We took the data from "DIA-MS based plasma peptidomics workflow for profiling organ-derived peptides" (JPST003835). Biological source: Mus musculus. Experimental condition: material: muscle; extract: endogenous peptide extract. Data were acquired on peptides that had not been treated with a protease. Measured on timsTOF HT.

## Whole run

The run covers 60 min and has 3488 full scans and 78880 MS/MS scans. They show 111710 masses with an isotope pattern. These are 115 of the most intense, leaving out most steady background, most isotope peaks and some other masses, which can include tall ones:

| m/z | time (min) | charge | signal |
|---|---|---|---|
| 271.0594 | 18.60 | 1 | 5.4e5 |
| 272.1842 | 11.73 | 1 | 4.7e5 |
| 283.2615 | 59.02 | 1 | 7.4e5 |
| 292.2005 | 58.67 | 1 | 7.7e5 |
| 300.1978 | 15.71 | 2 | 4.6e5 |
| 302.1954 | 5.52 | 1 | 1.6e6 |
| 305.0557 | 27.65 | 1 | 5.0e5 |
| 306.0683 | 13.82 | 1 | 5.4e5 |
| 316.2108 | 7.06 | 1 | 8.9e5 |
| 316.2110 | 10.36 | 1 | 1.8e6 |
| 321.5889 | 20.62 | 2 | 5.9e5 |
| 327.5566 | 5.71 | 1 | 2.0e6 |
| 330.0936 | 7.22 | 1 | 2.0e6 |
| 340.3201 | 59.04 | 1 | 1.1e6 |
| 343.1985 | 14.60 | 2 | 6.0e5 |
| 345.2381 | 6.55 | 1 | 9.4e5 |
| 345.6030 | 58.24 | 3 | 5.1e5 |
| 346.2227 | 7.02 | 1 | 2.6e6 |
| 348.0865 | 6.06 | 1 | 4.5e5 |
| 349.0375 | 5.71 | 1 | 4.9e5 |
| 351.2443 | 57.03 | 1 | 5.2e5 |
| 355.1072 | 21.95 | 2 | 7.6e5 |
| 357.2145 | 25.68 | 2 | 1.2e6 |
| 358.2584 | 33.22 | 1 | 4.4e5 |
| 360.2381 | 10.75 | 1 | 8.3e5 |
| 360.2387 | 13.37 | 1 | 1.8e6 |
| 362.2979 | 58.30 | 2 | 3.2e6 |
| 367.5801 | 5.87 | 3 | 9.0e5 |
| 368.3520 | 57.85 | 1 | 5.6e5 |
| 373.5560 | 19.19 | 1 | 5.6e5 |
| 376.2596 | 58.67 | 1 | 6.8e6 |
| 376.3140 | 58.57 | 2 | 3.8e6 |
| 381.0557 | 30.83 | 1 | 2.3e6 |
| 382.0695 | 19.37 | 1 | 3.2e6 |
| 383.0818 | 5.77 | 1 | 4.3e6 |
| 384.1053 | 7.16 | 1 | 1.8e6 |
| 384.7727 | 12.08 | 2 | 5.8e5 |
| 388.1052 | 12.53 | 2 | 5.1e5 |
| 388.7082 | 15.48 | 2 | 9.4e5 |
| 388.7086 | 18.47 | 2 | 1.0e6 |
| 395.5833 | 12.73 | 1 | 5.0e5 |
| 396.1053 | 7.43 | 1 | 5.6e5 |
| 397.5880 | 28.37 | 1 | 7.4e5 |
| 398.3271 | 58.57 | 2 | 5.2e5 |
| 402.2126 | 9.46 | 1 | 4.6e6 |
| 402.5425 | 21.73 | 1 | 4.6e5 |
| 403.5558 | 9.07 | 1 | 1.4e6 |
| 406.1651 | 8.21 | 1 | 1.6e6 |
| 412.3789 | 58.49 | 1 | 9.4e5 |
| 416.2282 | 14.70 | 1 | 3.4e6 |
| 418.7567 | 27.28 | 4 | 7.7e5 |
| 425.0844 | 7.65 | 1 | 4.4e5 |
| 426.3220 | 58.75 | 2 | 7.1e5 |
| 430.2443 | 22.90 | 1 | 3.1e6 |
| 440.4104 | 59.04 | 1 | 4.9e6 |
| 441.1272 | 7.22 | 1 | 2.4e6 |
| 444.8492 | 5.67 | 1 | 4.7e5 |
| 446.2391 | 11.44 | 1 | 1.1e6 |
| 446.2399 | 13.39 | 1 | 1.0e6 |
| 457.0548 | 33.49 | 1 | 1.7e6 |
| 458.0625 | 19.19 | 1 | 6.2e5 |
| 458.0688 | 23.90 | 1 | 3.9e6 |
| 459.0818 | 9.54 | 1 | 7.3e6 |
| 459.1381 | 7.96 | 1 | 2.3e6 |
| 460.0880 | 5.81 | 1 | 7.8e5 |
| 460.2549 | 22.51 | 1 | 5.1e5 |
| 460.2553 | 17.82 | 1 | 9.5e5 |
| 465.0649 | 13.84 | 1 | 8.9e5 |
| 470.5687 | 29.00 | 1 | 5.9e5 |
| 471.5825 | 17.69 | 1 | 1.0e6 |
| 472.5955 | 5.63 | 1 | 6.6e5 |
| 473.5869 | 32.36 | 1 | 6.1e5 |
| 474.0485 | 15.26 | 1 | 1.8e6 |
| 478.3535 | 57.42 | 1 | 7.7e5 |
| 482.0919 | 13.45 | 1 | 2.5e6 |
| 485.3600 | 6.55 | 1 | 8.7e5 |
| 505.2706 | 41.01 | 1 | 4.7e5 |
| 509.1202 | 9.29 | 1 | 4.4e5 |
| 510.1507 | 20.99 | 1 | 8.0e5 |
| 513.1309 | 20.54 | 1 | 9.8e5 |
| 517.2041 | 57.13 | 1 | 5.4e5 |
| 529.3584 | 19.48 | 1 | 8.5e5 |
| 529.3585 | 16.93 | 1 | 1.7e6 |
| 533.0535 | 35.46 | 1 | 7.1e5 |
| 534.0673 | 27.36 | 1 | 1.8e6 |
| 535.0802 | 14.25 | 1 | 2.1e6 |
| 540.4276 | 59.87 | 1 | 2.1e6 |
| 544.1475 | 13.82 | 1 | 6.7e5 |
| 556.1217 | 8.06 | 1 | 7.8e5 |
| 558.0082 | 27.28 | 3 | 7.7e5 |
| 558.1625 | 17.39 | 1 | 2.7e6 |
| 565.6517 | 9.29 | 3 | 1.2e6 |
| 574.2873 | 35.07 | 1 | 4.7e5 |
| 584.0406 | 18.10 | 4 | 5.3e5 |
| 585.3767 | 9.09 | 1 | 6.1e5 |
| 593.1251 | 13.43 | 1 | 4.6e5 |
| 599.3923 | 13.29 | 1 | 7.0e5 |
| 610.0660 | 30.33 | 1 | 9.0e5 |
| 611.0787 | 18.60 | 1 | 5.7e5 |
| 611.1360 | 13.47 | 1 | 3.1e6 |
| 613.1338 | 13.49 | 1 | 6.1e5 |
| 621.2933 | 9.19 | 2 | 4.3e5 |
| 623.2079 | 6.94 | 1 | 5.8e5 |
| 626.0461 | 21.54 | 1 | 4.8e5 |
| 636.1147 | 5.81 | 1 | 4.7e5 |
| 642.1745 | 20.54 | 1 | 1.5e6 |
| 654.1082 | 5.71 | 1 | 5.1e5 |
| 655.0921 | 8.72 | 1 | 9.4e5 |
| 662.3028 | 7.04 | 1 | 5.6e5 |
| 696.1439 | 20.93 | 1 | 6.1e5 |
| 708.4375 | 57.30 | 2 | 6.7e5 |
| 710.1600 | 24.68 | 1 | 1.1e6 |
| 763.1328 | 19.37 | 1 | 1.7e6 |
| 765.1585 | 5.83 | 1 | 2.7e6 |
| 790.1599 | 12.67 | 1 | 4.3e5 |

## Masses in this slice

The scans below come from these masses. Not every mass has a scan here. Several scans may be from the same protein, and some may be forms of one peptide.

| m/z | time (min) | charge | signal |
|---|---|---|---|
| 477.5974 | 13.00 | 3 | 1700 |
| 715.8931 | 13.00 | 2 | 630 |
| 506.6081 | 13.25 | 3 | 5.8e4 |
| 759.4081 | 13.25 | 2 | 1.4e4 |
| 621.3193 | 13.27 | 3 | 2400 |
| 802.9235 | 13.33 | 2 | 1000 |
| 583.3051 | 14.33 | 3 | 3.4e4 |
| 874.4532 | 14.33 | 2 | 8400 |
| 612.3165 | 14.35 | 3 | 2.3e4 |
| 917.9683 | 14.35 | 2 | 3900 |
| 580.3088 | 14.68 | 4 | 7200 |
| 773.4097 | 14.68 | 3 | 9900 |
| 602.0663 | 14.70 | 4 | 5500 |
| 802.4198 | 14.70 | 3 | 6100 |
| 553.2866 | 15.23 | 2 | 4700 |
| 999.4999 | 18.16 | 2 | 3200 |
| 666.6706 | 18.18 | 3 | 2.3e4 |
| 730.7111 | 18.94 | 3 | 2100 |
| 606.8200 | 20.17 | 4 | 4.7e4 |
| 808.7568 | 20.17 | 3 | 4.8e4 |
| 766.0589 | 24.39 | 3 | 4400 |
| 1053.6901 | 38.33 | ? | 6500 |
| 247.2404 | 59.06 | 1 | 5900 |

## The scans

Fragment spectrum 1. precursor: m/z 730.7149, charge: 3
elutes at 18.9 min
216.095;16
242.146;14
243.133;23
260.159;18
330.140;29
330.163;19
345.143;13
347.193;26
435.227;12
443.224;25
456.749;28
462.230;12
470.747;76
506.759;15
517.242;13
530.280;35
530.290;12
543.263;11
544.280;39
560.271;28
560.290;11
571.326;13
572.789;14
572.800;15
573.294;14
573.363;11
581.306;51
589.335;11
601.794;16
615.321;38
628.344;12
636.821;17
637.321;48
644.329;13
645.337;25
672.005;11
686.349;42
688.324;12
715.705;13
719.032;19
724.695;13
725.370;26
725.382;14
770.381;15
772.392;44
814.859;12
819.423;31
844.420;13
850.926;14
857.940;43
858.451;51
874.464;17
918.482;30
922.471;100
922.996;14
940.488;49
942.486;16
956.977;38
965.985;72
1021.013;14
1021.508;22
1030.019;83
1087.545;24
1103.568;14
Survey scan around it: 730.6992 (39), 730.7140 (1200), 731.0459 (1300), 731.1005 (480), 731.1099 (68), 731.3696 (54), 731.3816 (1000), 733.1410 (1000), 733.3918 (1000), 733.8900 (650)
Match: SGGQLKSGGPAFGQVKSQESQI
Confidence: 99%
Other possibilities: none
Source protein: Svs2 protein (Semg1, Q3B802)
Peak assignments:
mz,ion
260.159,y2
347.193,y3
819.423,y7
918.482,y8
1103.568,y10
874.464,y17(2+)
330.140,b4
443.224,b5
571.326,b6
772.392,b9
435.227,b10(2+)
940.488,b11
470.747,b11(2+)
1087.545,b12
544.280,b12(2+)
572.789,b13(2+)
636.821,b14(2+)
686.349,b15(2+)
857.940,b18(2+)
922.471,b19(2+)
965.985,b20(2+)
1030.019,b21(2+)
243.133,y2-NH3
330.163,y3-NH3
462.230,b11-NH3(2+)
956.977,b20-H2O(2+)
1021.013,b21-H2O(2+)
1021.508,b21-NH3(2+)
724.695,prec-H2O(3+)
345.143,internal SQE
573.294,b13(2+) M+1

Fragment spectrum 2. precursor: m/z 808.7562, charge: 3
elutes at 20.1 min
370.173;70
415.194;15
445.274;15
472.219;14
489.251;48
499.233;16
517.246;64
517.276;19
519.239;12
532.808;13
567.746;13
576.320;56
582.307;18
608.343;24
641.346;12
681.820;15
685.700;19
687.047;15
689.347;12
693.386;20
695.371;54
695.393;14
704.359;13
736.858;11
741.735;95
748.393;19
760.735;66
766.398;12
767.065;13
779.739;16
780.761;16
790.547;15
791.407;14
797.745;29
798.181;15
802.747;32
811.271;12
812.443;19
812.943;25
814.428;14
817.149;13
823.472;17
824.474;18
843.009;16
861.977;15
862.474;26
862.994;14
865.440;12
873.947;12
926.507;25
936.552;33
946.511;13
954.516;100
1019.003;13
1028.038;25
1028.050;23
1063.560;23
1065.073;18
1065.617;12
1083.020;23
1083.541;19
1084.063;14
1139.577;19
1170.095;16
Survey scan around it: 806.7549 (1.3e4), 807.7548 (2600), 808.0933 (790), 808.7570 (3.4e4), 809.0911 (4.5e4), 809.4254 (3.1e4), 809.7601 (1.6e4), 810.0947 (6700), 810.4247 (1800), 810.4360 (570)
Match: SGGPAFGQVKSQESQIKSYGQLK
Confidence: 99%
Other possibilities: none
Source protein: Svs2 protein (Semg1, Q3B802)
Peak assignments:
mz,ion
445.274,y4
608.343,y5
695.371,y6
823.472,y7
936.552,y8
532.808,y9(2+)
576.320,y10(2+)
748.393,y13(2+)
812.443,y14(2+)
861.977,y15(2+)
954.516,y17(2+)
1028.050,y18(2+)
1063.560,y19(2+)
741.735,y20(3+)
760.735,y21(3+)
370.173,b5
517.246,b6
865.440,b17(2+)
1019.003,b20(2+)
1083.020,b21(2+)
1139.577,b22(2+)
499.233,b6-H2O
802.747,prec-H2O(3+)
812.943,y14(2+) M+1
824.474,y7 M+1
862.474,y15(2+) M+1

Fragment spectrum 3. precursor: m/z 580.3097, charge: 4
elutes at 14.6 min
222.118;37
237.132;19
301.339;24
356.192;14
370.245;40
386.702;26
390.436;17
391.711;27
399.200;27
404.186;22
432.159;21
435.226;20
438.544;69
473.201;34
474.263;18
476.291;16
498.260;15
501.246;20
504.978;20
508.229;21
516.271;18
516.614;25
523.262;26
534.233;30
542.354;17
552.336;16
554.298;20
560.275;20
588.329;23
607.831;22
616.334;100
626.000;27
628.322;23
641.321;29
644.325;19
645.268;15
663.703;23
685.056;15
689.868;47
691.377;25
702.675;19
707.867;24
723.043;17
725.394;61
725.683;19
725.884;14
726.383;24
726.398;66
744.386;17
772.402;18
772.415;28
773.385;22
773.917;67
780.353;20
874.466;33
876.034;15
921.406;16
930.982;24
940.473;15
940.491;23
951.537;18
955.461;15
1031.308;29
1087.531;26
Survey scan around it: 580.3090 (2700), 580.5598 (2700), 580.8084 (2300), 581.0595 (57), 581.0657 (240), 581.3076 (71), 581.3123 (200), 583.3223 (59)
Against scan 1, this peptide measures about 128.09 Da heavier. Recurring here: scan 1's b9, b10(2+) and b11.
Match: SGGQLKSGGPAFGQVKSQESQIK
Confidence: 99%
Other possibilities: none
Source protein: Svs2 protein (Semg1, Q3B802)
Peak assignments:
mz,ion
474.263,y8(2+)
616.334,y11(2+)
689.868,y12(2+)
725.394,y13(2+)
773.917,y14(2+)
516.271,y14(3+)
554.298,y16(3+)
874.466,y17(2+)
626.000,y18(3+)
663.703,y19(3+)
744.386,y22(3+)
772.402,b9
386.702,b9(2+)
435.226,b10(2+)
940.491,b11
644.325,b20(3+)
370.245,y3-H2O
607.831,y11-NH3(2+)
641.321,b7-NH3
356.192,internal GGQL
473.201,internal QESQ
501.246,internal PAFGQ

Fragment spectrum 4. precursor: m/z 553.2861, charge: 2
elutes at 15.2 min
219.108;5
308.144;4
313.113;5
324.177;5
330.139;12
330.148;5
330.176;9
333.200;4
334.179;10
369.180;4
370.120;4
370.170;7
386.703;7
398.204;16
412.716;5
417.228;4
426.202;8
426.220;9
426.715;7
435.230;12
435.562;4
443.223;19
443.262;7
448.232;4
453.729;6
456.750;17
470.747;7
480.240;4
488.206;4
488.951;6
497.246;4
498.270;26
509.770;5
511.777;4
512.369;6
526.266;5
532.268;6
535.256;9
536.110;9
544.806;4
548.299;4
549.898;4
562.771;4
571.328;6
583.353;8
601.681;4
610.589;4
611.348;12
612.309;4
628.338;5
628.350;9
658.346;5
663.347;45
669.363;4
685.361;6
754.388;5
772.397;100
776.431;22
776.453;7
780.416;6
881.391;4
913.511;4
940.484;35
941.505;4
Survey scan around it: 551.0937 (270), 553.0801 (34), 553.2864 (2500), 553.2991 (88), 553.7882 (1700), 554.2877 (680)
Against scan 1, the neutral mass is about 1084.57 Da lighter. Shared peaks include scan 1's b4, b5, b6, b9, b10(2+), b11 and b11(2+).
Match: SGGQLKSGGPAF
Confidence: 99%
Other possibilities: none
Source protein: Svs2 protein (Semg1, Q3B802)
Peak assignments:
mz,ion
334.179,y3
535.256,y6
663.347,y7
776.431,y8
509.770,y11(2+)
330.139,b4
443.223,b5
571.328,b6
658.346,b7
772.397,b9
386.703,b9(2+)
435.230,b10(2+)
940.484,b11
470.747,b11(2+)
313.113,b4-NH3
426.202,b5-NH3
754.388,b9-H2O
426.220,b10-H2O(2+)
426.715,b10-NH3(2+)
330.176,internal KSGG

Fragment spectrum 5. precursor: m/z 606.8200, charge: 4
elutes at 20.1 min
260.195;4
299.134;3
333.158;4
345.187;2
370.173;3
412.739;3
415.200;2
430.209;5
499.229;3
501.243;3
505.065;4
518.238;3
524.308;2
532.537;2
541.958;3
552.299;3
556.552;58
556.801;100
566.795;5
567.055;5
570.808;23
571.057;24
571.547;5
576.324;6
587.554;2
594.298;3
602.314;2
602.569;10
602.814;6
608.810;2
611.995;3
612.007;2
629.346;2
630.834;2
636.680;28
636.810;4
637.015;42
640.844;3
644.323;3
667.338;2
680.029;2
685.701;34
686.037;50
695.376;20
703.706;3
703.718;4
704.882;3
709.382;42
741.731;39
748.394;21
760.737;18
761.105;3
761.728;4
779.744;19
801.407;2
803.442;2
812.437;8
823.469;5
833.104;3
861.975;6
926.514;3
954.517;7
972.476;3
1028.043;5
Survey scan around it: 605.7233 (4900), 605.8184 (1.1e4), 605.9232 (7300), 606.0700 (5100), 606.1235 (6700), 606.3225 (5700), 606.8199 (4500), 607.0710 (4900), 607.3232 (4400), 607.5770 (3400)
The same neutral mass as scan 2, at another charge and at about the same time. Shared peaks include scan 2's y10(2+), y13(2+), y14(2+), y15(2+), y17(2+), y18(2+), y20(3+) and y21(3+).
Match: SGGPAFGQVKSQESQIKSYGQLK
Confidence: 99%
Other possibilities: none
Source protein: Svs2 protein (Semg1, Q3B802)
Peak assignments:
mz,ion
260.195,y2
695.376,y6
823.469,y7
576.324,y10(2+)
640.844,y11(2+)
704.882,y12(2+)
748.394,y13(2+)
812.437,y14(2+)
541.958,y14(3+)
861.975,y15(2+)
954.517,y17(2+)
636.680,y17(3+)
1028.043,y18(2+)
685.701,y18(3+)
709.382,y19(3+)
741.731,y20(3+)
556.552,y20(4+)
760.737,y21(3+)
570.808,y21(4+)
779.744,y22(3+)
299.134,b4
370.173,b5
801.407,b16(2+)
803.442,y14-H2O(2+)
499.229,b6-H2O
602.314,prec-H2O(4+)
602.569,prec-NH3(4+)
333.158,internal FGQ
501.243,internal PAFGQ
556.801,y20(4+) M+1
571.057,y21(4+) M+1
637.015,y17(3+) M+1
686.037,y18(3+) M+1

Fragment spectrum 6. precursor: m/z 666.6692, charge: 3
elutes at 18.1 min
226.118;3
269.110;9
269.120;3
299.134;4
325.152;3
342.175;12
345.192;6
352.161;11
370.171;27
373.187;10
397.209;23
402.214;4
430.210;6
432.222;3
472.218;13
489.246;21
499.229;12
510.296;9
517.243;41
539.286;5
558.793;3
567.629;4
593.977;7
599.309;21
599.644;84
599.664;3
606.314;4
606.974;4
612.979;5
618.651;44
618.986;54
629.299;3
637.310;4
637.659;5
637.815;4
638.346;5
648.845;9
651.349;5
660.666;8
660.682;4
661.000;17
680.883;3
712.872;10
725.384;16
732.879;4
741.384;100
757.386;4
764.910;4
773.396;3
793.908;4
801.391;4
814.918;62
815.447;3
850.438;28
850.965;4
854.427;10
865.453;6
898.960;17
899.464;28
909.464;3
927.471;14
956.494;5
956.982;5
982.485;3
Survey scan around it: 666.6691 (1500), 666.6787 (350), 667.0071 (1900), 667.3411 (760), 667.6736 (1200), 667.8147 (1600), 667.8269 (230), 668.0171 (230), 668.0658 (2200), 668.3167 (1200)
Against scan 2, this peptide measures about 426.26 Da lighter. Shared peaks include that scan's b5, b6 and b17(2+). Shifted by that mass, divided by the ion's charge: scan 2's y6 to 269.110 (y2 here), y7 to 397.209 (y3 here), y8 to 510.296 (y4 here), y14(2+) to 599.309 (y10(2+) here), y15(2+) to 648.845 (y11(2+) here).
Match: SGGPAFGQVKSQESQIKSY
Confidence: 99%
Other possibilities: none
Source protein: Svs2 protein (Semg1, Q3B802)
Peak assignments:
mz,ion
269.110,y2
397.209,y3
510.296,y4
638.346,y5
725.384,y6
854.427,y7
982.485,y8
599.309,y10(2+)
648.845,y11(2+)
712.872,y12(2+)
741.384,y13(2+)
814.918,y14(2+)
850.438,y15(2+)
898.960,y16(2+)
599.644,y16(3+)
927.471,y17(2+)
618.651,y17(3+)
637.659,y18(3+)
299.134,b4
370.171,b5
517.243,b6
801.391,b9
637.310,b13(2+)
865.453,b17(2+)
732.879,y13-NH3(2+)
352.161,b5-H2O
499.229,b6-H2O
342.175,a5
489.246,a6
773.396,a9
660.666,prec-H2O(3+)
661.000,prec-NH3(3+)
226.118,internal GPA
373.187,internal GPAF
432.222,internal FGQV
618.986,y17(3+) M+1
637.815,b13(2+) M+1
899.464,y16(2+) M+1

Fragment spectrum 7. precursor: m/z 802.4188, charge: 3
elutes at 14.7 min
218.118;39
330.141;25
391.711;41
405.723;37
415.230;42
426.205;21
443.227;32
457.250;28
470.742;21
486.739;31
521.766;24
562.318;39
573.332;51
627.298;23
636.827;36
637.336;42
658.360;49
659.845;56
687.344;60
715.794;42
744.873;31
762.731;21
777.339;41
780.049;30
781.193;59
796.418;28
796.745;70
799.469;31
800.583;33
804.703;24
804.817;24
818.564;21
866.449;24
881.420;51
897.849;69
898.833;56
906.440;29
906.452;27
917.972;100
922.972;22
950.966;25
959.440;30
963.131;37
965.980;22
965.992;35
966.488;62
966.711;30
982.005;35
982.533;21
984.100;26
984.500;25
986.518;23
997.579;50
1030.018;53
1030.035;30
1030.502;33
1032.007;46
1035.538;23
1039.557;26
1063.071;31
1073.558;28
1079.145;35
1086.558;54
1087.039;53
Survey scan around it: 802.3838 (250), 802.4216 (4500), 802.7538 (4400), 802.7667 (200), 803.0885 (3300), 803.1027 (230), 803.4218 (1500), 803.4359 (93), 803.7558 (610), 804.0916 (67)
Against scan 1, this peptide measures about 215.11 Da heavier. Recurring here: scan 1's b4, b5, b11(2+), b14(2+), b20(2+) and b21(2+). Moved by the same mass, divided by the ion's charge: scan 1's y3 to 562.318 (y5 here), y17(2+) to 982.005 (y19(2+) here).
Match: SGGQLKSGGPAFGQVKSQESQIKS
Confidence: 99%
Other possibilities: none
Source protein: Svs2 protein (Semg1, Q3B802)
Peak assignments:
mz,ion
562.318,y5
906.452,y8
659.845,y12(2+)
917.972,y18(2+)
982.005,y19(2+)
330.141,b4
443.227,b5
658.360,b7
470.742,b11(2+)
636.827,b14(2+)
965.980,b20(2+)
1030.018,b21(2+)
1086.558,b22(2+)
1030.035,y20-NH3(2+)
426.205,b5-NH3
415.230,a5
796.418,prec-H2O(3+)
796.745,prec-NH3(3+)

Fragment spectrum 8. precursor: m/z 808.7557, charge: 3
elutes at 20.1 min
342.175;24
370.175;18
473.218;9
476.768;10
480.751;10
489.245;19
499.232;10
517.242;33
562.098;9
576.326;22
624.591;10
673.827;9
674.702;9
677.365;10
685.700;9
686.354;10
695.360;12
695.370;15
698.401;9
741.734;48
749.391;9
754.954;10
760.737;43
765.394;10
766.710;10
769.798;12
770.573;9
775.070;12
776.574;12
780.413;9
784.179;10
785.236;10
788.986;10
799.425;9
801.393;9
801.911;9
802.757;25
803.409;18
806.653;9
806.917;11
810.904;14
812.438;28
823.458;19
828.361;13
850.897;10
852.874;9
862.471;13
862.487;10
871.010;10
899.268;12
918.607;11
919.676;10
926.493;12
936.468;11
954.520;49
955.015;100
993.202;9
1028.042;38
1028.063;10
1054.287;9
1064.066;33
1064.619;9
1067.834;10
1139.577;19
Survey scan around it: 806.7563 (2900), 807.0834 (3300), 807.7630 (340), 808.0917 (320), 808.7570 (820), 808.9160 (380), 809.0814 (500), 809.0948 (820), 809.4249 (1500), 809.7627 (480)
The same precursor as scan 2 and at about the same time. The peaks in common include scan 2's y6, y7, y10(2+), y14(2+), y17(2+), y18(2+), y20(3+) and y21(3+).
Match: SGGPAFGQVKSQESQIKSYGQLK
Confidence: 90%
Other possibilities: none
Source protein: Svs2 protein (Semg1, Q3B802)
Peak assignments:
mz,ion
695.370,y6
823.458,y7
1064.619,y9
576.326,y10(2+)
812.438,y14(2+)
954.520,y17(2+)
1028.042,y18(2+)
741.734,y20(3+)
760.737,y21(3+)
370.175,b5
517.242,b6
801.393,b9
1139.577,b22(2+)
677.365,y6-H2O
499.232,b6-H2O
342.175,a5
489.245,a6
802.757,prec-H2O(3+)
955.015,y17(2+) M+1

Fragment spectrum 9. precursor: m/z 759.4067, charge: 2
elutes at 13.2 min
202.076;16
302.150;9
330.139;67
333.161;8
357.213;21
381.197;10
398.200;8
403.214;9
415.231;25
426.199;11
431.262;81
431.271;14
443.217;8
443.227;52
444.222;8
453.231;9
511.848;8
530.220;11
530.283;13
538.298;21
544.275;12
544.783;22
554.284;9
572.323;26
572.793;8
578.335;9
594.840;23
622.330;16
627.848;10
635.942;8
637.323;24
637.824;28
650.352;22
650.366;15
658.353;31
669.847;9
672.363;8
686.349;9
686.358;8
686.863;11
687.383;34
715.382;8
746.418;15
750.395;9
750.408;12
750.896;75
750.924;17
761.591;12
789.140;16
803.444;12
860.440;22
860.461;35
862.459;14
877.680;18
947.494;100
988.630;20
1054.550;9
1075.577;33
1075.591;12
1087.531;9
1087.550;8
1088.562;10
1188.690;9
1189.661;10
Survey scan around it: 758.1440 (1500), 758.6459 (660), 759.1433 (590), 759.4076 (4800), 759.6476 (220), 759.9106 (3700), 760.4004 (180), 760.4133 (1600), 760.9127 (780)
Against scan 4, the neutral mass is about 412.24 Da heavier. Recurring here: scan 4's b4, b5 and b7. Shifted by that mass: scan 4's y3 to 746.418 (y7 here), y6 to 947.494 (y10 here), y7 to 1075.591 (y11 here), y8 to 1188.690 (y12 here).
Match: SGGQLKSGGPAFGQVK
Confidence: 99%
Other possibilities: none
Source protein: Svs2 protein (Semg1, Q3B802)
Peak assignments:
mz,ion
431.262,y4
578.335,y5
746.418,y7
803.444,y8
860.461,y9
947.494,y10
1075.591,y11
538.298,y11(2+)
1188.690,y12
594.840,y12(2+)
687.383,y14(2+)
330.139,b4
443.227,b5
658.353,b7
715.382,b8
1087.550,b12
544.275,b12(2+)
572.793,b13(2+)
686.358,b15(2+)
357.213,y3-NH3
650.352,y13-NH3(2+)
426.199,b5-NH3
554.284,b6-NH3
415.231,a5
750.408,prec-H2O(2+)
750.896,prec-NH3(2+)
686.863,b15(2+) M+1
1088.562,b12 M+1

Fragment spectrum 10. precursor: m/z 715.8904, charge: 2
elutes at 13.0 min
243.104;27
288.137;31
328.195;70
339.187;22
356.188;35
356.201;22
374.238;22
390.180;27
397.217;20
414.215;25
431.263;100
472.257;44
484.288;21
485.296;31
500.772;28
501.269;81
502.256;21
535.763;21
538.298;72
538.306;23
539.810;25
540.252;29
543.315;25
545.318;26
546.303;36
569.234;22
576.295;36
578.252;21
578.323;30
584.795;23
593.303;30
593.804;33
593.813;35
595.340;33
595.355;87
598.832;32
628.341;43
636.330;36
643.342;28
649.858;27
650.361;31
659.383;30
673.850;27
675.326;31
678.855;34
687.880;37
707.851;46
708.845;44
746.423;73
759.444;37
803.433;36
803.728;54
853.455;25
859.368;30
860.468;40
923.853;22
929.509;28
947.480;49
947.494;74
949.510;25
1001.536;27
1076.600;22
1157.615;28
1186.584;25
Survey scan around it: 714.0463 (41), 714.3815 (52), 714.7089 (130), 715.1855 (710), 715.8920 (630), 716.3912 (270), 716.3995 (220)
Against scan 9, this peptide measures about 87.03 Da lighter. Shared peaks include that scan's y4, y5, y7, y8, y9, y10 and y11(2+). Shifted by that mass: scan 9's b4 to 243.104 (b3 here), b5 to 356.188 (b4 here), b8 to 628.341 (b7 here).
Match: GGQLKSGGPAFGQVK
Confidence: 99%
Other possibilities: none
Source protein: Svs2 protein (Semg1, Q3B802)
Peak assignments:
mz,ion
374.238,y3
431.263,y4
578.323,y5
746.423,y7
803.433,y8
860.468,y9
947.494,y10
538.298,y11(2+)
243.104,b3
356.188,b4
484.288,b5
628.341,b7
853.455,b10
500.772,b11(2+)
593.303,b13(2+)
649.858,y13-H2O(2+)
650.361,y13-NH3(2+)
678.855,y14-NH3(2+)
584.795,b13-NH3(2+)
328.195,a4
593.804,b13(2+) M+1

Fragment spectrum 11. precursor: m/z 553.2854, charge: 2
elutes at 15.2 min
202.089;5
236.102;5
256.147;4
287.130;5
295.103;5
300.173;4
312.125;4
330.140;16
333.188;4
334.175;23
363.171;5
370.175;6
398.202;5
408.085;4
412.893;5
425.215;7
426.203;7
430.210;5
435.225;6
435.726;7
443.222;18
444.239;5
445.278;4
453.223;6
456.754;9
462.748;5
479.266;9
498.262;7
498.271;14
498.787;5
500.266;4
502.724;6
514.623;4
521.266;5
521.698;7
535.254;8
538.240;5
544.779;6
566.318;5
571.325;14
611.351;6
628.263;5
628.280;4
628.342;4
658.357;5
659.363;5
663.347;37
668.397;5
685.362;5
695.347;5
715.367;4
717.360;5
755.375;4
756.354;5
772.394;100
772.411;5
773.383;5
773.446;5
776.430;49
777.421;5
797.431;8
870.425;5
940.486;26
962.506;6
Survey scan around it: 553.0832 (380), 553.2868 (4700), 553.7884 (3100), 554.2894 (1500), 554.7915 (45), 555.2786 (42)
Same precursor as scan 4 and at about the same time. Recurring here: that scan's b7, b9, b10(2+), b11, y3, y6, y7 and y8.
Match: SGGQLKSGGPAF
Confidence: 99%
Other possibilities: none
Source protein: Svs2 protein (Semg1, Q3B802)
Peak assignments:
mz,ion
334.175,y3
535.254,y6
663.347,y7
776.430,y8
330.140,b4
443.222,b5
571.325,b6
658.357,b7
715.367,b8
772.394,b9
435.225,b10(2+)
940.486,b11
444.239,y9-NH3(2+)
312.125,b4-H2O
425.215,b5-H2O
426.203,b5-NH3
755.375,b9-NH3
544.779,prec-NH3(2+)
435.726,b10(2+) M+1

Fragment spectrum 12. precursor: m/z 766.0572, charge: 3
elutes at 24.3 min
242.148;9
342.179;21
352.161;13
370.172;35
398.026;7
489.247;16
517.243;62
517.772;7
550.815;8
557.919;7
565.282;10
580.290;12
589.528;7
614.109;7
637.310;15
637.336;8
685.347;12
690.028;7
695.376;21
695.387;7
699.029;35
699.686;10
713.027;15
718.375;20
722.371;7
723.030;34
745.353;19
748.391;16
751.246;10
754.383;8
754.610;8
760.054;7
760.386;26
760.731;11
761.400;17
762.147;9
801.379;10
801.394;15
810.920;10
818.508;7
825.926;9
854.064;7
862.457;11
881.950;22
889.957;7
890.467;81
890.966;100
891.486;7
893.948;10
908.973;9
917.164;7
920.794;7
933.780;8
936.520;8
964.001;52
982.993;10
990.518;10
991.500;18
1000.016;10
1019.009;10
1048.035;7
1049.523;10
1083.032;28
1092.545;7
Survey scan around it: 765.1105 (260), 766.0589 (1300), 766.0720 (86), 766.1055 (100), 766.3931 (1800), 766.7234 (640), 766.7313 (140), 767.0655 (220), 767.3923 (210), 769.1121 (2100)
Against scan 8, this peptide measures about 128.10 Da lighter. Recurring here: that scan's b5, b6 and b9. Moved by the same mass, divided by the ion's charge: scan 8's y7 to 695.376 (y6 here), y9 to 936.520 (y8 here), y14(2+) to 748.391 (y13(2+) here), y17(2+) to 890.467 (y16(2+) here), y18(2+) to 964.001 (y17(2+) here).
Match: SGGPAFGQVKSQESQIKSYGQL
Confidence: 90%
Other possibilities: none
Source protein: Svs2 protein (Semg1, Q3B802)
Peak assignments:
mz,ion
695.376,y6
936.520,y8
748.391,y13(2+)
890.467,y16(2+)
964.001,y17(2+)
1048.035,y19(2+)
699.029,y19(3+)
370.172,b5
517.243,b6
801.394,b9
637.310,b13(2+)
908.973,b18(2+)
1019.009,b20(2+)
1083.032,b21(2+)
242.148,y2-H2O
881.950,y16-NH3(2+)
990.518,y18-H2O(2+)
352.161,b5-H2O
342.179,a5
489.247,a6
760.054,prec-H2O(3+)
760.386,prec-NH3(3+)
890.966,y16(2+) M+1

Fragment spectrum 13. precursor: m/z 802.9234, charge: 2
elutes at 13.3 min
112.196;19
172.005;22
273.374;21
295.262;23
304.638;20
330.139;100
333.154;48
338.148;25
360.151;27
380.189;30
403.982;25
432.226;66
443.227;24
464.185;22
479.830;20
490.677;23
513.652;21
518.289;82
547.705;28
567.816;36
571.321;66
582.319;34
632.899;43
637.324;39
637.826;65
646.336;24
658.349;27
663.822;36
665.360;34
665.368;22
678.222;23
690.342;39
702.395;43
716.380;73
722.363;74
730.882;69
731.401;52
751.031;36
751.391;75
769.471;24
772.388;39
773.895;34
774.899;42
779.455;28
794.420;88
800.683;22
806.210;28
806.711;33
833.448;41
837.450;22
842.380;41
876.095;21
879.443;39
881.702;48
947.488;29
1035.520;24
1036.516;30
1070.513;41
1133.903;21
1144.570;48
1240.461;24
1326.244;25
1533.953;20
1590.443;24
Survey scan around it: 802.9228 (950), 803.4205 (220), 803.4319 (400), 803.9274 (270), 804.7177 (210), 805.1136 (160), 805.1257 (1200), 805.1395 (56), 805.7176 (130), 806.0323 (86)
Relative to scan 9, this peptide measures about 87.03 Da heavier. Shared peaks include that scan's b4, b5 and b7. Moved by the same mass, divided by the ion's charge: that scan's y4 to 518.289 (y5 here), y5 to 665.360 (y6 here), y7 to 833.448 (y8 here), y9 to 947.488 (y10 here), y14(2+) to 730.882 (y15(2+) here).
Match: SGGQLKSGGPAFGQVKS
Confidence: 99%
Other possibilities: none
Source protein: Svs2 protein (Semg1, Q3B802)
Peak assignments:
mz,ion
518.289,y5
665.360,y6
833.448,y8
947.488,y10
702.395,y14(2+)
730.882,y15(2+)
330.139,b4
443.227,b5
571.321,b6
658.349,b7
772.388,b9
1144.570,b13
1070.513,b12-NH3
794.420,prec-NH3(2+)
333.154,internal FGQ

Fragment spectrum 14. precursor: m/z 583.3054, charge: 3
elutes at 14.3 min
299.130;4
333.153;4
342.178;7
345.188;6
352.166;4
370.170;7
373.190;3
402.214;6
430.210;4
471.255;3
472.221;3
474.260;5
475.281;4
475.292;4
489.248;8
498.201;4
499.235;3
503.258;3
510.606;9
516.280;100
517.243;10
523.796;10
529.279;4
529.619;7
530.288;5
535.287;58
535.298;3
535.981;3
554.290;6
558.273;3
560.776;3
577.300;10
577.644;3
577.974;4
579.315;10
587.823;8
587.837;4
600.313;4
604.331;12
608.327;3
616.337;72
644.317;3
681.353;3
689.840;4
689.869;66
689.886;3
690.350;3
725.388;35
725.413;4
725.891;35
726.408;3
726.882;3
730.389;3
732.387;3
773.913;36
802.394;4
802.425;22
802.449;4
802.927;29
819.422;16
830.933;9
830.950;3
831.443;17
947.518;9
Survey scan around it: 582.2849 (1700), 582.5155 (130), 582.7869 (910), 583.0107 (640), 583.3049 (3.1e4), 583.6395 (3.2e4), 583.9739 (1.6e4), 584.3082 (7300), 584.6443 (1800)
Against scan 6, this peptide measures about 250.09 Da lighter. Recurring here: that scan's b4, b5 and b6. Shifted by that mass, divided by the ion's charge: that scan's y6 to 475.292 (y4 here), y7 to 604.331 (y5 here), y8 to 732.387 (y6 here), y10(2+) to 474.260 (y8(2+) here), y11(2+) to 523.796 (y9(2+) here).
Match: SGGPAFGQVKSQESQIK
Confidence: 99%
Other possibilities: none
Source protein: Svs2 protein (Semg1, Q3B802)
Peak assignments:
mz,ion
475.292,y4
604.331,y5
732.387,y6
819.422,y7
947.518,y8
474.260,y8(2+)
523.796,y9(2+)
587.823,y10(2+)
616.337,y11(2+)
689.869,y12(2+)
725.388,y13(2+)
773.913,y14(2+)
516.280,y14(3+)
802.425,y15(2+)
535.287,y15(3+)
830.933,y16(2+)
554.290,y16(3+)
299.130,b4
370.170,b5
517.243,b6
802.394,y7-NH3
579.315,y10-NH3(2+)
681.353,y12-NH3(2+)
352.166,b5-H2O
499.235,b6-H2O
342.178,a5
489.248,a6
577.300,prec-H2O(3+)
333.153,internal FGQ
600.313,internal PAFGQV
725.891,y13(2+) M+1
802.927,y15(2+) M+1

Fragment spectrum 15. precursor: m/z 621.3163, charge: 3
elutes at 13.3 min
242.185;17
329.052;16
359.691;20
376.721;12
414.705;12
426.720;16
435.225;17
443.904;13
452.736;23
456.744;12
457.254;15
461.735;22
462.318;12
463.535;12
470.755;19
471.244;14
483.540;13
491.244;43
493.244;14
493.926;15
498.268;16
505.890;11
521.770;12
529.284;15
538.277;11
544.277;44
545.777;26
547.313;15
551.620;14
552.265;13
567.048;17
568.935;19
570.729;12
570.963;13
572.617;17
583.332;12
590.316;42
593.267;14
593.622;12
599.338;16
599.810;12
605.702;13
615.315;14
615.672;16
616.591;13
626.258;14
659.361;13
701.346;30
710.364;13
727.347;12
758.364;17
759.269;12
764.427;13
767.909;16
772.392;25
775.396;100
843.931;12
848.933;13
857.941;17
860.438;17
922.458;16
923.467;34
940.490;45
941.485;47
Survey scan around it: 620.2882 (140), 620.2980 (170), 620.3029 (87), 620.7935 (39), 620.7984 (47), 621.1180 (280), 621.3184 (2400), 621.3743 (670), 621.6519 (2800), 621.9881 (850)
Against scan 13, the neutral mass is about 257.09 Da heavier. The peaks in common include scan 13's b9. Moved by the same mass: that scan's y5 to 775.396 (y7 here), y6 to 922.458 (y8 here).
Match: SGGQLKSGGPAFGQVKSQE
Confidence: 99%
Other possibilities: none
Source protein: Svs2 protein (Semg1, Q3B802)
Peak assignments:
mz,ion
491.244,y4
590.316,y5
359.691,y6(2+)
775.396,y7
922.458,y8
461.735,y8(2+)
545.777,y10(2+)
710.364,y14(2+)
772.392,b9
435.225,b10(2+)
940.490,b11
470.755,b11(2+)
544.277,b12(2+)
857.941,b18(2+)
701.346,y6-NH3
758.364,y7-NH3
452.736,y8-H2O(2+)
426.720,b10-NH3(2+)
923.467,b11-NH3
848.933,b18-H2O(2+)
615.315,prec-H2O(3+)
242.185,internal LK
941.485,b11 M+1

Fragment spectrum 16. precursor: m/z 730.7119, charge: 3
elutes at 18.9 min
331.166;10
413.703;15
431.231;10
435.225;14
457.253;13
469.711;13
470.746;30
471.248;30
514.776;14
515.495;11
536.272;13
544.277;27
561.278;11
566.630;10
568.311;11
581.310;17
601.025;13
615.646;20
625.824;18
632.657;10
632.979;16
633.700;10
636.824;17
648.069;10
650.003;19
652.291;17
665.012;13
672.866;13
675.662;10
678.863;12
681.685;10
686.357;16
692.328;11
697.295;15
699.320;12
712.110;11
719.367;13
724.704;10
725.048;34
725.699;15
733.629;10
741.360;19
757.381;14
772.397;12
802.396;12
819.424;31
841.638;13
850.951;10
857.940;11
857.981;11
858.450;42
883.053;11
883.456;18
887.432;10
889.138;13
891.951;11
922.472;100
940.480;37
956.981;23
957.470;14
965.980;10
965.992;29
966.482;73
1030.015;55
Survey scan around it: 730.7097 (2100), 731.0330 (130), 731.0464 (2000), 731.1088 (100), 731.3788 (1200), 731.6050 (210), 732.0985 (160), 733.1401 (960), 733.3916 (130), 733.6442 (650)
Same precursor as scan 1 and at about the same time. Shared peaks include scan 1's b12(2+), b14(2+), b15(2+), b18(2+), b19(2+), b20(2+), b21(2+) and y7.
Match: SGGQLKSGGPAFGQVKSQESQI
Confidence: 90%
Other possibilities: none
Source protein: Svs2 protein (Semg1, Q3B802)
Peak assignments:
mz,ion
819.424,y7
625.824,y11(2+)
772.397,b9
435.225,b10(2+)
940.480,b11
470.746,b11(2+)
544.277,b12(2+)
636.824,b14(2+)
686.357,b15(2+)
857.940,b18(2+)
922.472,b19(2+)
965.980,b20(2+)
1030.015,b21(2+)
802.396,y7-NH3
514.776,y9-H2O(2+)
956.981,b20-H2O(2+)
957.470,b20-NH3(2+)
724.704,prec-H2O(3+)
725.048,prec-NH3(3+)
471.248,b11(2+) M+1

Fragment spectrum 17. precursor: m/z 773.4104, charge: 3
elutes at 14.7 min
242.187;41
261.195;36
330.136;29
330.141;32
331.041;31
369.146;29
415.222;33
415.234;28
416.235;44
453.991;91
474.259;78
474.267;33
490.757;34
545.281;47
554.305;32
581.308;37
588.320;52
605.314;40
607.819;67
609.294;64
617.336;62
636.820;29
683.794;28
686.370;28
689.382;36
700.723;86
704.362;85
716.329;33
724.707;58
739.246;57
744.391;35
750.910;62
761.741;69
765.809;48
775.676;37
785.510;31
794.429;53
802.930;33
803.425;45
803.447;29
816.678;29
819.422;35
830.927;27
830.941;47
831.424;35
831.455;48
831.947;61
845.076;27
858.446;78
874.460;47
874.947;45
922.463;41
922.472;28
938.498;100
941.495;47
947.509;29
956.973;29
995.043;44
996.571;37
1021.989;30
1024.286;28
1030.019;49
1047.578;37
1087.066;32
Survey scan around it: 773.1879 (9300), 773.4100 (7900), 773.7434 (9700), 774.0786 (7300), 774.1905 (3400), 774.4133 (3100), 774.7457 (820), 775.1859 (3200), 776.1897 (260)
Against scan 7, the neutral mass is about 87.03 Da lighter. The peaks in common include that scan's b4, b14(2+) and b21(2+). Shifted by that mass, divided by the ion's charge: scan 7's b20(2+) to 922.472 (b19(2+) here), y8 to 819.422 (y7 here), y18(2+) to 874.460 (y17(2+) here), y19(2+) to 938.498 (y18(2+) here).
Match: SGGQLKSGGPAFGQVKSQESQIK
Confidence: 90%
Other possibilities: none
Source protein: Svs2 protein (Semg1, Q3B802)
Peak assignments:
mz,ion
819.422,y7
947.509,y8
474.259,y8(2+)
830.941,y16(2+)
874.460,y17(2+)
938.498,y18(2+)
995.043,y19(2+)
330.141,b4
636.820,b14(2+)
922.472,b19(2+)
1030.019,b21(2+)
242.187,y2-H2O
607.819,y11-NH3(2+)
956.973,b20-H2O(2+)

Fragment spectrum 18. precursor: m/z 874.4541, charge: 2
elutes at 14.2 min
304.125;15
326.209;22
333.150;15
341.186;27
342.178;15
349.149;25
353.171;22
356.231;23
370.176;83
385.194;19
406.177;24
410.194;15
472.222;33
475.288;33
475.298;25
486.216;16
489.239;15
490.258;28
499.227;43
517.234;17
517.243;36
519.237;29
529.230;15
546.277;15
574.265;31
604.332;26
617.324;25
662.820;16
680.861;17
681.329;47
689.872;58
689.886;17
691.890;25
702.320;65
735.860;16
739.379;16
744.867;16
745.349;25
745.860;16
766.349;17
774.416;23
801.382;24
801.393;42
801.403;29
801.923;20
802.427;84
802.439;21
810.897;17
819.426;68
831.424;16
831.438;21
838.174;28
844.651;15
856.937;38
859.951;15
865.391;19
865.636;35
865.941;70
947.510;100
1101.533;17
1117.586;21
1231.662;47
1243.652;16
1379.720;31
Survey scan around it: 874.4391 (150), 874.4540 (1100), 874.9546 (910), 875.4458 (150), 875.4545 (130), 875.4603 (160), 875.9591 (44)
Same neutral mass as scan 14, in a different charge state and at about the same time. Recurring here: scan 14's b5, b6, y4, y5, y7, y8, y12(2+) and y15(2+).
Match: SGGPAFGQVKSQESQIK
Confidence: 99%
Other possibilities: none
Source protein: Svs2 protein (Semg1, Q3B802)
Peak assignments:
mz,ion
475.288,y4
604.332,y5
819.426,y7
947.510,y8
1231.662,y11
689.872,y12(2+)
802.427,y15(2+)
370.176,b5
517.243,b6
574.265,b7
702.320,b8
801.393,b9
744.867,b15(2+)
801.403,b16(2+)
680.861,y12-H2O(2+)
499.227,b6-H2O
735.860,b15-H2O(2+)
342.178,a5
865.941,prec-NH3(2+)
356.231,internal QVK

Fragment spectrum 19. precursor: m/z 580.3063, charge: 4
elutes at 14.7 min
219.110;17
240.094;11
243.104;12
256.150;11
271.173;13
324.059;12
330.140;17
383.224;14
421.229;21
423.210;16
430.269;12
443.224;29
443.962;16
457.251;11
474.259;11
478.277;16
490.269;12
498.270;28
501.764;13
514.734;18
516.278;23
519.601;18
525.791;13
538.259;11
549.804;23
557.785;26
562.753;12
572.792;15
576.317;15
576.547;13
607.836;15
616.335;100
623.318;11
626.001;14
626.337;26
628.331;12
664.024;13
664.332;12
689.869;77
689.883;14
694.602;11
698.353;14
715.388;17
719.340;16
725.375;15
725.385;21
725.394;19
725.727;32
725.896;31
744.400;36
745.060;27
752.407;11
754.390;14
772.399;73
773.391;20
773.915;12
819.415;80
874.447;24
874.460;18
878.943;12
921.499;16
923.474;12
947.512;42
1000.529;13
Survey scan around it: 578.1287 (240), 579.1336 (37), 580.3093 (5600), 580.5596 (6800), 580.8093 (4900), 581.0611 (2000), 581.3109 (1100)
The same neutral mass as scan 17, at another charge and at about the same time. The peaks in common include scan 17's b4, y7, y8, y8(2+) and y17(2+).
Match: SGGQLKSGGPAFGQVKSQESQIK
Confidence: 99%
Other possibilities: none
Source protein: Svs2 protein (Semg1, Q3B802)
Peak assignments:
mz,ion
819.415,y7
947.512,y8
474.259,y8(2+)
616.335,y11(2+)
689.869,y12(2+)
725.385,y13(2+)
773.915,y14(2+)
516.278,y14(3+)
874.447,y17(2+)
626.001,y18(3+)
725.394,y21(3+)
744.400,y22(3+)
330.140,b4
443.224,b5
715.388,b8
772.399,b9
572.792,b13(2+)
698.353,b8-NH3
754.390,b9-H2O
923.474,b11-NH3
626.337,y18(3+) M+1
725.727,y21(3+) M+1

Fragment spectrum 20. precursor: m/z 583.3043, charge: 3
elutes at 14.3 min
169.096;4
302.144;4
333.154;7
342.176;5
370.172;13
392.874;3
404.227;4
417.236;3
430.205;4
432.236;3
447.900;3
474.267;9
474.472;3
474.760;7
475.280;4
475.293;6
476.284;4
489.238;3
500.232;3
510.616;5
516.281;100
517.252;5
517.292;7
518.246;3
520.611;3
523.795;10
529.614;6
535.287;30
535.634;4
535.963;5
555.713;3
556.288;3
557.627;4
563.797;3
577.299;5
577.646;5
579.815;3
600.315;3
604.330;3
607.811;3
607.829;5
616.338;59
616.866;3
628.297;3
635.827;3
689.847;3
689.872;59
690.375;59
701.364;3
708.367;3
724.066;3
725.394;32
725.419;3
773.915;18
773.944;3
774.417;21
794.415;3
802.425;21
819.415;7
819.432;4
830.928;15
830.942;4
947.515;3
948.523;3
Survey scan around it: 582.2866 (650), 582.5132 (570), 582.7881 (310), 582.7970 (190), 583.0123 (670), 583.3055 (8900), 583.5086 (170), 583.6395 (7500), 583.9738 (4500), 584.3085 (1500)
The same neutral mass as scan 18, at another charge and at about the same time. The peaks in common include that scan's b5, y4, y5, y7, y8, y12(2+) and y15(2+).
Match: SGGPAFGQVKSQESQIK
Confidence: 99%
Other possibilities: none
Source protein: Svs2 protein (Semg1, Q3B802)
Peak assignments:
mz,ion
475.293,y4
604.330,y5
819.415,y7
947.515,y8
474.267,y8(2+)
523.795,y9(2+)
616.338,y11(2+)
689.872,y12(2+)
725.394,y13(2+)
773.915,y14(2+)
516.281,y14(3+)
802.425,y15(2+)
535.287,y15(3+)
830.942,y16(2+)
370.172,b5
607.829,y11-NH3(2+)
628.297,b13-H2O(2+)
342.176,a5
577.299,prec-H2O(3+)
169.096,internal PA
333.154,internal FGQ
600.315,internal PAFGQV
690.375,y12(2+) M+1
774.417,y14(2+) M+1
948.523,y8 M+1

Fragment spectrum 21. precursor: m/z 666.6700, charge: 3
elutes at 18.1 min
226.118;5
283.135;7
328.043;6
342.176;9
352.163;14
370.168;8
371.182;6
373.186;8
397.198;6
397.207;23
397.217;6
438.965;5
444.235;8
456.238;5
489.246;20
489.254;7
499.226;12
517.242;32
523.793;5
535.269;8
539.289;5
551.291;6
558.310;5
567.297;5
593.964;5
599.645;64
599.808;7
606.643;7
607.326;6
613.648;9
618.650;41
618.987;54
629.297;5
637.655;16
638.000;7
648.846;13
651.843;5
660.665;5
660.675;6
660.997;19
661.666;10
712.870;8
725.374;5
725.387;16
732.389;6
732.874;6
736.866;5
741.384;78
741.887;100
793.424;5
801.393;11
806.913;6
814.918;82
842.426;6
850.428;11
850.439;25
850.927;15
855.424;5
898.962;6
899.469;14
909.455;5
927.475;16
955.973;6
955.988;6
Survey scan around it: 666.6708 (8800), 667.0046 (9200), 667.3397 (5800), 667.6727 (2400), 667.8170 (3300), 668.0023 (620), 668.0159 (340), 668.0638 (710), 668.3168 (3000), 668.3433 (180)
Same precursor as scan 6 and at about the same time. Recurring here: scan 6's y13(2+), y14(2+), y15(2+), y16(2+), y16(3+), y17(2+), y17(3+) and y18(3+).
Match: SGGPAFGQVKSQESQIKSY
Confidence: 99%
Other possibilities: none
Source protein: Svs2 protein (Semg1, Q3B802)
Peak assignments:
mz,ion
397.207,y3
725.387,y6
535.269,y9(2+)
648.846,y11(2+)
712.870,y12(2+)
741.384,y13(2+)
814.918,y14(2+)
850.439,y15(2+)
898.962,y16(2+)
599.645,y16(3+)
927.475,y17(2+)
618.650,y17(3+)
955.988,y18(2+)
637.655,y18(3+)
370.168,b5
517.242,b6
801.393,b9
732.389,y13-H2O(2+)
732.874,y13-NH3(2+)
352.163,b5-H2O
499.226,b6-H2O
456.238,b10-H2O(2+)
342.176,a5
489.246,a6
660.665,prec-H2O(3+)
660.997,prec-NH3(3+)
226.118,internal GPA
373.186,internal GPAF
618.987,y17(3+) M+1
741.887,y13(2+) M+1

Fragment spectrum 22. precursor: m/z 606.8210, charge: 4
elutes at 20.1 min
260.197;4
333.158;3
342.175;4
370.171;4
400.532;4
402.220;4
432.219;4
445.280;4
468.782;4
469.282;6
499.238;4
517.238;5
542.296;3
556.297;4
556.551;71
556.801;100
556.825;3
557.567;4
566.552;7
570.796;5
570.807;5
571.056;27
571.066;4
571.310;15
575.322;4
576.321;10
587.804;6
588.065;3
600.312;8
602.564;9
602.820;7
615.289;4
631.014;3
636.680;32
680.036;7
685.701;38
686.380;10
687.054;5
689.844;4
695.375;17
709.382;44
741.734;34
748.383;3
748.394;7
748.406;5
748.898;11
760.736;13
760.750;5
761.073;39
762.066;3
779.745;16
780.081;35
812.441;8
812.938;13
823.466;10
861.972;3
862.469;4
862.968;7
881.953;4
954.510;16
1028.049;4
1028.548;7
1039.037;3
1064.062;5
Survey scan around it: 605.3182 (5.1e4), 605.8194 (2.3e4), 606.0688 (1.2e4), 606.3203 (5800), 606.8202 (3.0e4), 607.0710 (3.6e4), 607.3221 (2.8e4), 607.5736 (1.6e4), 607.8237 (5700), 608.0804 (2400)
Same precursor as scan 5 and at about the same time. The peaks in common include that scan's y18(2+), y18(3+), y19(3+), y20(3+), y20(4+), y21(3+), y21(4+) and y22(3+).
Match: SGGPAFGQVKSQESQIKSYGQLK
Confidence: 99%
Other possibilities: none
Source protein: Svs2 protein (Semg1, Q3B802)
Peak assignments:
mz,ion
260.197,y2
445.280,y4
695.375,y6
823.466,y7
468.782,y8(2+)
576.321,y10(2+)
748.394,y13(2+)
812.441,y14(2+)
861.972,y15(2+)
954.510,y17(2+)
636.680,y17(3+)
1028.049,y18(2+)
685.701,y18(3+)
709.382,y19(3+)
741.734,y20(3+)
556.551,y20(4+)
760.736,y21(3+)
570.807,y21(4+)
779.745,y22(3+)
370.171,b5
517.238,b6
499.238,b6-H2O
342.175,a5
602.564,prec-NH3(4+)
333.158,internal FGQ
600.312,internal PAFGQV
556.801,y20(4+) M+1
602.820,prec-NH3(4+) M+1
748.898,y13(2+) M+1
780.081,y22(3+) M+1
812.938,y14(2+) M+1
862.469,y15(2+) M+1
862.968,y15(2+) M+2
1028.548,y18(2+) M+1

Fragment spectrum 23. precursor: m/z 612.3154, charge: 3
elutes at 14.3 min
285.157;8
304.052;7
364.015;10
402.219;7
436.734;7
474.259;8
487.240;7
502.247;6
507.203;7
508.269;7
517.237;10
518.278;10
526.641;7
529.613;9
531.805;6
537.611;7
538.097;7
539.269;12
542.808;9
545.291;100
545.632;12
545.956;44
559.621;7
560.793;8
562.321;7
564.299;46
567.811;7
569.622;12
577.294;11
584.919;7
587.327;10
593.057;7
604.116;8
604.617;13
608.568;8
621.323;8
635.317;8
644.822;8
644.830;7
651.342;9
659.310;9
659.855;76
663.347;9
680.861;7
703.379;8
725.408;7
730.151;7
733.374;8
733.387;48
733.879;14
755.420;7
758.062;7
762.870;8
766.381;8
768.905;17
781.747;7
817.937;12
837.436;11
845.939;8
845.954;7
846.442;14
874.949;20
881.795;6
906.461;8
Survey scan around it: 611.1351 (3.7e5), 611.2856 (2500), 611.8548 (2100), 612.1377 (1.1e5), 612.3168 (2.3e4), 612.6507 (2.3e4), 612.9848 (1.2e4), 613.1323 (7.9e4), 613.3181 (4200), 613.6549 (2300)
Against scan 14, the neutral mass is about 87.03 Da heavier. Shared peaks include scan 14's b6. Moved by the same mass, divided by the ion's charge: scan 14's y4 to 562.321 (y5 here), y7 to 906.461 (y8 here), y11(2+) to 659.855 (y12(2+) here), y12(2+) to 733.387 (y13(2+) here), y13(2+) to 768.905 (y14(2+) here).
Match: SGGPAFGQVKSQESQIKS
Confidence: 90%
Other possibilities: none
Source protein: Svs2 protein (Semg1, Q3B802)
Peak assignments:
mz,ion
562.321,y5
906.461,y8
659.855,y12(2+)
733.387,y13(2+)
768.905,y14(2+)
845.939,y16(2+)
564.299,y16(3+)
517.237,b6
545.291,y5-NH3
651.342,y12-NH3(2+)
837.436,y16-NH3(2+)
285.157,internal GQV
846.442,y16(2+) M+1

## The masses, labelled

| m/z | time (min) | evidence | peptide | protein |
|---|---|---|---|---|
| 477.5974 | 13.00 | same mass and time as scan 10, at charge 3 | GGQLKSGGPAFGQVK | Semg1 |
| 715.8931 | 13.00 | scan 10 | GGQLKSGGPAFGQVK | Semg1 |
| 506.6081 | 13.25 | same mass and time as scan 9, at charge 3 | SGGQLKSGGPAFGQVK | Semg1 |
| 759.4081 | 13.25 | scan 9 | SGGQLKSGGPAFGQVK | Semg1 |
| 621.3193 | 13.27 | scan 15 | SGGQLKSGGPAFGQVKSQE | Semg1 |
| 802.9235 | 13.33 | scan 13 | SGGQLKSGGPAFGQVKS | Semg1 |
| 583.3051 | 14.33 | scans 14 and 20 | SGGPAFGQVKSQESQIK | Semg1 |
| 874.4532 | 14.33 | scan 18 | SGGPAFGQVKSQESQIK | Semg1 |
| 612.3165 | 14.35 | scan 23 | SGGPAFGQVKSQESQIKS | Semg1 |
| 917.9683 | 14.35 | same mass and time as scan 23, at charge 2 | SGGPAFGQVKSQESQIKS | Semg1 |
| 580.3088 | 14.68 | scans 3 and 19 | SGGQLKSGGPAFGQVKSQESQIK | Semg1 |
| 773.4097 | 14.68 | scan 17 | SGGQLKSGGPAFGQVKSQESQIK | Semg1 |
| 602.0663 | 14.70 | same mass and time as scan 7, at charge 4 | SGGQLKSGGPAFGQVKSQESQIKS | Semg1 |
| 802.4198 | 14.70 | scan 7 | SGGQLKSGGPAFGQVKSQESQIKS | Semg1 |
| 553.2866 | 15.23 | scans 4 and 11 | SGGQLKSGGPAF | Semg1 |
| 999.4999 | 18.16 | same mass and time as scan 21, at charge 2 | SGGPAFGQVKSQESQIKSY | Semg1 |
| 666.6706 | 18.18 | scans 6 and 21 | SGGPAFGQVKSQESQIKSY | Semg1 |
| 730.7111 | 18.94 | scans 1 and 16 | SGGQLKSGGPAFGQVKSQESQI | Semg1 |
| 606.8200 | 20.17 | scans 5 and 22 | SGGPAFGQVKSQESQIKSYGQLK | Semg1 |
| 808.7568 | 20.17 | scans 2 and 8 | SGGPAFGQVKSQESQIKSYGQLK | Semg1 |
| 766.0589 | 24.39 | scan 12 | SGGPAFGQVKSQESQIKSYGQL | Semg1 |
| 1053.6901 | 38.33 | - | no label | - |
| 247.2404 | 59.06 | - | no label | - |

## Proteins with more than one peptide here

- Scans 1, 2, 3, 4, 5, 6, 7, 8, 9, 10, 11, 12, 13, 14, 15, 16, 17, 18, 19, 20, 21, 22 and 23: 13 peptides of Svs2 protein (Semg1, Q3B802). These scans cover residues 149-177 of its 409 residues.